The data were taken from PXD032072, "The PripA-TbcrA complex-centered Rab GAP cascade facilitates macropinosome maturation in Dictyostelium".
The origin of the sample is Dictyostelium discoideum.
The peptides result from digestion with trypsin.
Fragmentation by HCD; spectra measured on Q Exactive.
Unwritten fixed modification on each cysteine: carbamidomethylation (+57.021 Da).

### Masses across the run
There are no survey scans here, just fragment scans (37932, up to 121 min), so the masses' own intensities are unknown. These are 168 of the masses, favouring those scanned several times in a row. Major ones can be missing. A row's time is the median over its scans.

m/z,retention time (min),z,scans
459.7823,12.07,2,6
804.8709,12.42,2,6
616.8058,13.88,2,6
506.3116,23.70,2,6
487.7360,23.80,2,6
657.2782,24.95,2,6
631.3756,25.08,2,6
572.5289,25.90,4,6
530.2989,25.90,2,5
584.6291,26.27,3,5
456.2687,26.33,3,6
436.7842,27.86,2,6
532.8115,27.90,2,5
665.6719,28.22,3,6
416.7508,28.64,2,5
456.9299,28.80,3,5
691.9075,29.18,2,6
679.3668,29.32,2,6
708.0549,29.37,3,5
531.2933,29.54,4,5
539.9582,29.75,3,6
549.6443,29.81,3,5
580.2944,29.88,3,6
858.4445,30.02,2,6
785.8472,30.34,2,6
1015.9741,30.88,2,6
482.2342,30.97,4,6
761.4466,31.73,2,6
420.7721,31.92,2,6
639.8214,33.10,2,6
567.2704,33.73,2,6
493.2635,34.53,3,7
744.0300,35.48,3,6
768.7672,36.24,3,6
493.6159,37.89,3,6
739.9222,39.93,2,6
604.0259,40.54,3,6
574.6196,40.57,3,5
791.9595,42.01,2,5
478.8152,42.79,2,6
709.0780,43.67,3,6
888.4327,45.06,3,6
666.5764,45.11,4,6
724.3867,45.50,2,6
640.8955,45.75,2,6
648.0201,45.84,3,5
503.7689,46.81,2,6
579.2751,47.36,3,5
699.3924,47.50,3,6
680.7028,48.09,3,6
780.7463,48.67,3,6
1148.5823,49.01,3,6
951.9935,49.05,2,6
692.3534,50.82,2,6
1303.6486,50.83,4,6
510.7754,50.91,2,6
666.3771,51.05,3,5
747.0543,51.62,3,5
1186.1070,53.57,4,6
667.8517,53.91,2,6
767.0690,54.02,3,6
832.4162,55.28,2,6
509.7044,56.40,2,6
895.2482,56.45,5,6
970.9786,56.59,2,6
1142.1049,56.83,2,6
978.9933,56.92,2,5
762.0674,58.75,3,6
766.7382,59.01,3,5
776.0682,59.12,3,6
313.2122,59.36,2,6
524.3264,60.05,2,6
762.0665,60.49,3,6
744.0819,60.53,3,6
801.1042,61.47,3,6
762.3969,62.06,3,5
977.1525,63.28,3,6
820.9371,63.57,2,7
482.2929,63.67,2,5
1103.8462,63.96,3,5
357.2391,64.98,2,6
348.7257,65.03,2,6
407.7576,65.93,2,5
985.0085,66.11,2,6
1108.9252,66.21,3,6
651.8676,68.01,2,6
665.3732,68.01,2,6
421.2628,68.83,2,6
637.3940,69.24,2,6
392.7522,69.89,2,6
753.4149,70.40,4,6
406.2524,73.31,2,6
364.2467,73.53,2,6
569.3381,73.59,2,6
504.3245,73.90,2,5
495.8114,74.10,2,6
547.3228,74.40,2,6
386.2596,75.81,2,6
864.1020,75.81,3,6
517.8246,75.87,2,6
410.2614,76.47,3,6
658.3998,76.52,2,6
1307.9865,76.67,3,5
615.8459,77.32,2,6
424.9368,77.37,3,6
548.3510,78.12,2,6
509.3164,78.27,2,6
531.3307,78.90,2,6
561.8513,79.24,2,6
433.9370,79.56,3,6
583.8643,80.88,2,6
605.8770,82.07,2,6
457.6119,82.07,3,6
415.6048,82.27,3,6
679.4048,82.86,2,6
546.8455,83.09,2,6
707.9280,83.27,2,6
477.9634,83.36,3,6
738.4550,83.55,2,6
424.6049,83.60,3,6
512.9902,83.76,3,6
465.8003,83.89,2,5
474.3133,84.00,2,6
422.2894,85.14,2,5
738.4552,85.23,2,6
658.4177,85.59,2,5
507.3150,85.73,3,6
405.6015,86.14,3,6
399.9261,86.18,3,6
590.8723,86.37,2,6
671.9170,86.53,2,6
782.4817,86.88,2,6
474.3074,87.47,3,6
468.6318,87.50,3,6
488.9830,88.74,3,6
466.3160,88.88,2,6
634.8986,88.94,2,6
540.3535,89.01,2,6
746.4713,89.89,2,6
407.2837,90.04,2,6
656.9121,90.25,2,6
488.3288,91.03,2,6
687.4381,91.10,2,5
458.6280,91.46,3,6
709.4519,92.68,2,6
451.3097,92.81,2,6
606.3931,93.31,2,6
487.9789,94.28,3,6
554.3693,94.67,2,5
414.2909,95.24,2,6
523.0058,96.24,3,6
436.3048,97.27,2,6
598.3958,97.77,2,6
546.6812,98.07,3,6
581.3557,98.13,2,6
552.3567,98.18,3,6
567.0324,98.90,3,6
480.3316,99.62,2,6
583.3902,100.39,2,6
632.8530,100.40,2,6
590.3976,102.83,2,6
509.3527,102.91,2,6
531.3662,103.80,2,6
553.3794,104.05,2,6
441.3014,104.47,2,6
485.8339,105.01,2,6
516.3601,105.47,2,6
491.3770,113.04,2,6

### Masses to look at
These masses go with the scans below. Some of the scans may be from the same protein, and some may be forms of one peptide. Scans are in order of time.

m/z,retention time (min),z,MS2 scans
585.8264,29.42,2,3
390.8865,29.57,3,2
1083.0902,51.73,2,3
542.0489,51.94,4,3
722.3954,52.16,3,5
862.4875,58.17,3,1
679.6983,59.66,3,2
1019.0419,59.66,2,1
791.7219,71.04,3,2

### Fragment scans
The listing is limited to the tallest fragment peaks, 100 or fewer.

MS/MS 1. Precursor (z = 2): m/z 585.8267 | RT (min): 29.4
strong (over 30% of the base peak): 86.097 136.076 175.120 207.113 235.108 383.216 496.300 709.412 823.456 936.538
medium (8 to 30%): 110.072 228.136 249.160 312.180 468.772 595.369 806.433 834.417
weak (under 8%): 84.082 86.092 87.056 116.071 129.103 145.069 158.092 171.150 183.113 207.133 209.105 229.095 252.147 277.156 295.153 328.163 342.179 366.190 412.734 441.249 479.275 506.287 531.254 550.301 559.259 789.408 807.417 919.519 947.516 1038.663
Candidates: {"AYLNNVLAHR": "99%"}
Source protein: Large ribosomal subunit protein uL22 (rpl17, Q54NG2)
Annotated peaks: 175.120: y1+, 312.180: y2+, 383.216: y3+, 496.300: y4+, 595.369: y5+, 709.412: y6+, 823.456: y7+, 936.538: y8+, 468.772: y8++, 550.301: y9++, 235.108: b2+, 158.092: y1-NH3+, 295.153: y2-NH3+, 366.190: y3-NH3+, 479.275: y4-NH3+, 806.433: y7-NH3+, 919.519: y8-NH3+, 207.113: a2+, 209.105: int AH, 228.136: int LN, 229.095: int NN, 249.160: int YL-CO, 277.156: int YL, 328.163: int NNV, 342.179: int LNN, 441.249: int LNNV, 86.097: Imm-L/I, 87.056: Imm-N, 110.072: Imm-H, 136.076: Imm-Y

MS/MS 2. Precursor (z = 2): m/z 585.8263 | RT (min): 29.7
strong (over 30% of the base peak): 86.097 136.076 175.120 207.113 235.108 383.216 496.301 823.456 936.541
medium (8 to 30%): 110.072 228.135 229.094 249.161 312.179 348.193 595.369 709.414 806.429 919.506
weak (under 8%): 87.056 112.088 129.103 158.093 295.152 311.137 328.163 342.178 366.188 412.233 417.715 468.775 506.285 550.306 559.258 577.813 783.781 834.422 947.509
Same precursor as scan 1 and at about the same time. The peaks in common include scan 1's y3+, y4+, y5+, y6+, y7+, y8+, y8++ and y9++.
Candidates: {"AYLNNVLAHR": "99%"}
Source protein: Large ribosomal subunit protein uL22 (rpl17, Q54NG2)
Annotated peaks: 175.120: y1+, 312.179: y2+, 383.216: y3+, 496.301: y4+, 595.369: y5+, 709.414: y6+, 823.456: y7+, 412.233: y7++, 936.541: y8+, 468.775: y8++, 550.306: y9++, 235.108: b2+, 348.193: b3+, 158.093: y1-NH3+, 295.152: y2-NH3+, 366.188: y3-NH3+, 806.429: y7-NH3+, 919.506: y8-NH3+, 559.258: b5-NH3+, 207.113: a2+, 228.135: int LN, 229.094: int NN, 328.163: int NNV, 342.178: int LNN, 86.097: Imm-L/I, 87.056: Imm-N, 110.072: Imm-H, 112.088: Imm-R-NH3, 136.076: Imm-Y

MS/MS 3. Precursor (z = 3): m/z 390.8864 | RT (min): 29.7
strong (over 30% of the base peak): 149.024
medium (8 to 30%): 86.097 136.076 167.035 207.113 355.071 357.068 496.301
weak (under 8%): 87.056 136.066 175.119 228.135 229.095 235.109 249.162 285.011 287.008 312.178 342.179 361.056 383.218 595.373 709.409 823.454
The same neutral mass as scan 2, in a different charge state and at about the same time. Recurring here: that scan's b2+, y1+, y2+, y3+, y4+, y5+, y6+ and y7+.
Candidates: {"AYLNNVLAHR": "99%"}
Source protein: Large ribosomal subunit protein uL22 (rpl17, Q54NG2)
Annotated peaks: 175.119: y1+, 312.178: y2+, 383.218: y3+, 496.301: y4+, 595.373: y5+, 709.409: y6+, 823.454: y7+, 235.109: b2+, 207.113: a2+, 342.179: int LNN, 86.097: Imm-L/I, 87.056: Imm-N, 136.076: Imm-Y

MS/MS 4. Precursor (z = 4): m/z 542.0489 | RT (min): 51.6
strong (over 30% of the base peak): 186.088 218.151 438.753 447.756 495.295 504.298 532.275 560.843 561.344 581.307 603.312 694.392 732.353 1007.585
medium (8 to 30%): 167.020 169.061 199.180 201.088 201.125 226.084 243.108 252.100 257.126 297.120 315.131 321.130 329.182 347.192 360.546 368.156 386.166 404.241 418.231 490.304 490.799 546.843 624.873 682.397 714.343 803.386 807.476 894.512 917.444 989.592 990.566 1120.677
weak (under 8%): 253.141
Candidates: {"KSVEHILSLLQNAEANAEAK": "99%"}
Source protein: Large ribosomal subunit protein uL22 (rpl17, Q54NG2)
Annotated peaks: 218.151: y2+, 347.192: y3+, 418.231: y4+, 532.275: y5+, 603.312: y6+, 732.353: y7+, 803.386: y8+, 917.444: y9+, 581.307: b5+, 694.392: b6+, 807.476: b7+, 404.241: b7++, 894.512: b8+, 447.756: b8++, 1007.585: b9+, 504.298: b9++, 1120.677: b10+, 560.843: b10++, 624.873: b11++, 201.125: y2-NH3+, 329.182: y3-H2O+, 714.343: y7-H2O+, 438.753: b8-H2O++, 989.592: b9-H2O+, 990.566: b9-NH3+, 495.295: b9-H2O++, 186.088: int NA, 201.088: int AE, 243.108: int QN, 257.126: int ANA, 297.120: int NAE-H2O, 315.131: int NAE, 386.166: int NAEA

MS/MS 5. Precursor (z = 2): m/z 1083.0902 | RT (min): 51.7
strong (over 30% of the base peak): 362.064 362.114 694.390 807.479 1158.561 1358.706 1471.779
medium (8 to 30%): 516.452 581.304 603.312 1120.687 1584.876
The same neutral mass as scan 4, at another charge and at about the same time. The peaks in common include that scan's b5+, b6+, b7+, b10+ and y6+.
Candidates: {"KSVEHILSLLQNAEANAEAK": "90%"}
Source protein: Large ribosomal subunit protein uL22 (rpl17, Q54NG2)
Annotated peaks: 603.312: y6+, 1158.561: y11+, 1358.706: y13+, 1471.779: y14+, 1584.876: y15+, 581.304: b5+, 694.390: b6+, 807.479: b7+, 1120.687: b10+

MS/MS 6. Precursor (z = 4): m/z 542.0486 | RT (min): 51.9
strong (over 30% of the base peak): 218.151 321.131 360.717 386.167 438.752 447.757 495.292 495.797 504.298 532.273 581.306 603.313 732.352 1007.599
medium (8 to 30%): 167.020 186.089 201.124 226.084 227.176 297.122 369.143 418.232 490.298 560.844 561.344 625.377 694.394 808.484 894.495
Same neutral mass as scan 5, at another charge and at about the same time. The peaks in common include scan 5's b5+, b6+ and y6+.
Candidates: {"KSVEHILSLLQNAEANAEAK": "99%"}
Source protein: Large ribosomal subunit protein uL22 (rpl17, Q54NG2)
Annotated peaks: 218.151: y2+, 418.232: y4+, 532.273: y5+, 603.313: y6+, 732.352: y7+, 581.306: b5+, 694.394: b6+, 894.495: b8+, 447.757: b8++, 1007.599: b9+, 504.298: b9++, 560.844: b10++, 201.124: y2-NH3+, 438.752: b8-H2O++, 495.292: b9-H2O++, 186.089: int NA, 227.176: int IL, 386.167: int NAEA, 495.797: b9-H2O++ M+1, 561.344: b10++ M+1

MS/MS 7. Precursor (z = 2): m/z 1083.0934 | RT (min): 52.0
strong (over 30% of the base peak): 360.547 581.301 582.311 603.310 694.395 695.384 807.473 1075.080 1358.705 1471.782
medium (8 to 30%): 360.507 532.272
The same neutral mass as scan 4, at another charge and at about the same time. Recurring here: scan 4's b5+, b6+, b7+, y5+ and y6+.
Candidates: {"KSVEHILSLLQNAEANAEAK": "90%"}
Source protein: Large ribosomal subunit protein uL22 (rpl17, Q54NG2)
Annotated peaks: 532.272: y5+, 603.310: y6+, 1358.705: y13+, 1471.782: y14+, 581.301: b5+, 694.395: b6+, 807.473: b7+

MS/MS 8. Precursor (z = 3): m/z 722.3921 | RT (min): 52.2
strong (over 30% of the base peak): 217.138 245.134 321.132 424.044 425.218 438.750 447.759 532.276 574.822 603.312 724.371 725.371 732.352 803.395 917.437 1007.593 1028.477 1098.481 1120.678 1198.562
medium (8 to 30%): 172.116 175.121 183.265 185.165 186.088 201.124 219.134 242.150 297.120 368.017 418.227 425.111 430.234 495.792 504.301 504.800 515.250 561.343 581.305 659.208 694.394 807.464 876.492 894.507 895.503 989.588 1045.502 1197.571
Same neutral mass as scan 6, at another charge and at about the same time. The peaks in common include that scan's b8+, b8++, b9+, b9++, y4+, y5+, y6+ and y7+.
Candidates: {"KSVEHILSLLQNAEANAEAK": "90%"}
Source protein: Large ribosomal subunit protein uL22 (rpl17, Q54NG2)
Annotated peaks: 418.227: y4+, 532.276: y5+, 603.312: y6+, 732.352: y7+, 803.395: y8+, 917.437: y9+, 1045.502: y10+, 581.305: b5+, 694.394: b6+, 894.507: b8+, 447.759: b8++, 1007.593: b9+, 504.301: b9++, 1120.678: b10+, 201.124: y2-NH3+, 515.250: y5-NH3+, 1028.477: y10-NH3+, 876.492: b8-H2O+, 438.750: b8-H2O++, 989.588: b9-H2O+, 495.792: b9-NH3++, 186.088: int NA, 242.150: int LQ, 504.800: b9++ M+1, 895.503: b8+ M+1

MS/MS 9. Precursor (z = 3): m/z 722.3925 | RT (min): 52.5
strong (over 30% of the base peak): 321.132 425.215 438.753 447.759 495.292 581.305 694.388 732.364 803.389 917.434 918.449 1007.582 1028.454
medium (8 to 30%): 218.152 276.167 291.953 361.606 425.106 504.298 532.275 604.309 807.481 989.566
The same precursor as scan 8 and at about the same time. Shared peaks include that scan's b6+, b8++, b9+, b9++, y5+, y7+, y8+ and y9+.
Candidates: {"KSVEHILSLLQNAEANAEAK": "90%"}
Source protein: Large ribosomal subunit protein uL22 (rpl17, Q54NG2)
Annotated peaks: 218.152: y2+, 532.275: y5+, 732.364: y7+, 803.389: y8+, 917.434: y9+, 581.305: b5+, 694.388: b6+, 807.481: b7+, 447.759: b8++, 1007.582: b9+, 504.298: b9++, 1028.454: y10-NH3+, 438.753: b8-H2O++, 989.566: b9-H2O+, 495.292: b9-H2O++

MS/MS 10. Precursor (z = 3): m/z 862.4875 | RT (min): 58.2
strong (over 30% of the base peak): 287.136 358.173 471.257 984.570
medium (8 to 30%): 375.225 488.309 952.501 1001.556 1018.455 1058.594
Candidates: {"TGQAIIVGIYDDKVQPGSAALIVEK": "90%"}
Source protein: Profilin-1 (proA, P26199)
Annotated peaks: 375.225: y3+, 488.309: y4+, 984.570: y10+, 1001.556: y19++, 287.136: b3+, 358.173: b4+, 471.257: b5+

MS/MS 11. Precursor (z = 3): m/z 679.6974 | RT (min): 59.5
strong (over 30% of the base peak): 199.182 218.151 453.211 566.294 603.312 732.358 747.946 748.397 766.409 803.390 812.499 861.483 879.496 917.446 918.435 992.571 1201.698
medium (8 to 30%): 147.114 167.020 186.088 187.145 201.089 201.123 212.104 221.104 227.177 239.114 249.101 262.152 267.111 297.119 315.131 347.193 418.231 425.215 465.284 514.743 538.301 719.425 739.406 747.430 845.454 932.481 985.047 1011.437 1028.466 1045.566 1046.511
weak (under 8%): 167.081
Compared with scan 8, the neutral mass is about 128.08 Da lighter. Recurring here: that scan's y4+, y6+, y7+, y8+ and y9+. Moved by the same mass: that scan's b5+ to 453.211 (b4+ here), b8+ to 766.409 (b7+ here), b9+ to 879.496 (b8+ here), b10+ to 992.571 (b9+ here).
Candidates: {"SVEHILSLLQNAEANAEAK": "99%"}
Source protein: Large ribosomal subunit protein uL22 (rpl17, Q54NG2)
Annotated peaks: 147.114: y1+, 218.151: y2+, 347.193: y3+, 418.231: y4+, 603.312: y6+, 732.358: y7+, 803.390: y8+, 917.446: y9+, 453.211: b4+, 566.294: b5+, 766.409: b7+, 879.496: b8+, 992.571: b9+, 201.123: y2-NH3+, 1028.466: y10-NH3+, 514.743: y10-NH3++, 748.397: b7-H2O+, 861.483: b8-H2O+, 425.215: a4+, 538.301: a5+, 186.088: int NA, 199.182: int IL-CO, 201.089: int AE, 227.177: int IL, 239.114: int EH-CO, 249.101: int EH-H2O, 267.111: int EH, 297.119: int NAE-H2O, 315.131: int NAE

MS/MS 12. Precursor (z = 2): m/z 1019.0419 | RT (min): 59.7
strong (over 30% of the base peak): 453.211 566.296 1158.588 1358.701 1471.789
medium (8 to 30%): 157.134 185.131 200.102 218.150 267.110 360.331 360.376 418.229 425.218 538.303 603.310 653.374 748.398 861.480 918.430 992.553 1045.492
Same neutral mass as scan 11, at another charge and at about the same time. The peaks in common include scan 11's b4+, b5+, y2+, y4+ and y6+.
Candidates: {"SVEHILSLLQNAEANAEAK": "99%"}
Source protein: Large ribosomal subunit protein uL22 (rpl17, Q54NG2)
Annotated peaks: 218.150: y2+, 418.229: y4+, 603.310: y6+, 1045.492: y10+, 1158.588: y11+, 1358.701: y13+, 1471.789: y14+, 453.211: b4+, 566.296: b5+, 653.374: b12++, 748.398: b7-H2O+, 861.480: b8-H2O+, 425.218: a4+, 538.303: a5+, 267.110: int EH

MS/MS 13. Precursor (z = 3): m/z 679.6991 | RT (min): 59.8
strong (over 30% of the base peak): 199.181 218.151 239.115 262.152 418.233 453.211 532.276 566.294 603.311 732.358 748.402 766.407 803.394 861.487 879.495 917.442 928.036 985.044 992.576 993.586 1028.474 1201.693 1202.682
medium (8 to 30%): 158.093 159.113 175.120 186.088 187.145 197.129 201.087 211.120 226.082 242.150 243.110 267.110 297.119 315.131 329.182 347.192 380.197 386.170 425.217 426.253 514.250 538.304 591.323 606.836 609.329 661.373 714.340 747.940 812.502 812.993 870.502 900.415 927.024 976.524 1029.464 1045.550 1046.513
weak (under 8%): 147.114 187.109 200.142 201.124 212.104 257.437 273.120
Same precursor as scan 11 and at about the same time. Recurring here: scan 11's y1+, y2+, y3+, y4+, y6+, y7+, y8+ and y9+.
Candidates: {"SVEHILSLLQNAEANAEAK": "99%"}
Source protein: Large ribosomal subunit protein uL22 (rpl17, Q54NG2)
Annotated peaks: 147.114: y1+, 218.151: y2+, 347.192: y3+, 418.233: y4+, 532.276: y5+, 603.311: y6+, 732.358: y7+, 803.394: y8+, 917.442: y9+, 187.109: b2+, 453.211: b4+, 566.294: b5+, 766.407: b7+, 879.495: b8+, 992.576: b9+, 200.142: y2-H2O+, 201.124: y2-NH3+, 329.182: y3-H2O+, 714.340: y7-H2O+, 900.415: y9-NH3+, 1028.474: y10-NH3+, 514.250: y10-H2O++, 661.373: b6-H2O+, 748.402: b7-H2O+, 861.487: b8-H2O+, 609.329: b11-NH3++, 159.113: a2+, 425.217: a4+, 538.304: a5+, 158.093: int NA-CO, 186.088: int NA, 201.087: int AE, 239.115: int EH-CO, 242.150: int LQ, 243.110: int QN, 267.110: int EH, 297.119: int NAE-H2O, 315.131: int NAE, 380.197: int EHI, 386.170: int NAEA, 993.586: b9+ M+1

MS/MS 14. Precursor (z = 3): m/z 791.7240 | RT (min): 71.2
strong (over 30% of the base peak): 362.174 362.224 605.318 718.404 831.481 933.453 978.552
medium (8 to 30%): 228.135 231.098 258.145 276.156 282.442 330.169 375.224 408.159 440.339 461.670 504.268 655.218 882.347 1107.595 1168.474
Candidates: {"INPYM(+15.99)CSPSTVEFILTEVEK": "99%"}
Source protein: Large ribosomal subunit protein uL22 (rpl17, Q54NG2)
Annotated peaks: 276.156: y2+, 375.224: y3+, 504.268: y4+, 605.318: y5+, 718.404: y6+, 831.481: y7+, 978.552: y8+, 1107.595: y9+, 228.135: b2+, 882.347: b7+, 258.145: y2-H2O+, 231.098: int TE, 330.169: int TVE, 408.159: int PYM(+15.99)

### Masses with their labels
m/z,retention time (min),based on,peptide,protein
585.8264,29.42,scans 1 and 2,AYLNNVLAHR,rpl17
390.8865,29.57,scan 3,AYLNNVLAHR,rpl17
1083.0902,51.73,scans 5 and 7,KSVEHILSLLQNAEANAEAK,rpl17
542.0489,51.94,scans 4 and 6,KSVEHILSLLQNAEANAEAK,rpl17
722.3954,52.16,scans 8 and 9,KSVEHILSLLQNAEANAEAK,rpl17
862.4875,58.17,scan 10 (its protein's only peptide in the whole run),TGQAIIVGIYDDKVQPGSAALIVEK,proA (rests on one peptide)
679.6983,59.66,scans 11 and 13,SVEHILSLLQNAEANAEAK,rpl17
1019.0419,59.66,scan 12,SVEHILSLLQNAEANAEAK,rpl17
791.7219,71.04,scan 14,INPYM(+15.99)CSPSTVEFILTEVEK,rpl17

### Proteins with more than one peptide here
- Scans 1, 2, 3, 4, 5, 6, 7, 8, 9, 11, 12, 13 and 14: 4 peptides of Large ribosomal subunit protein uL22 (rpl17, Q54NG2). These scans cover residues 48-57, 88-107 and 138-157 of its 180 residues.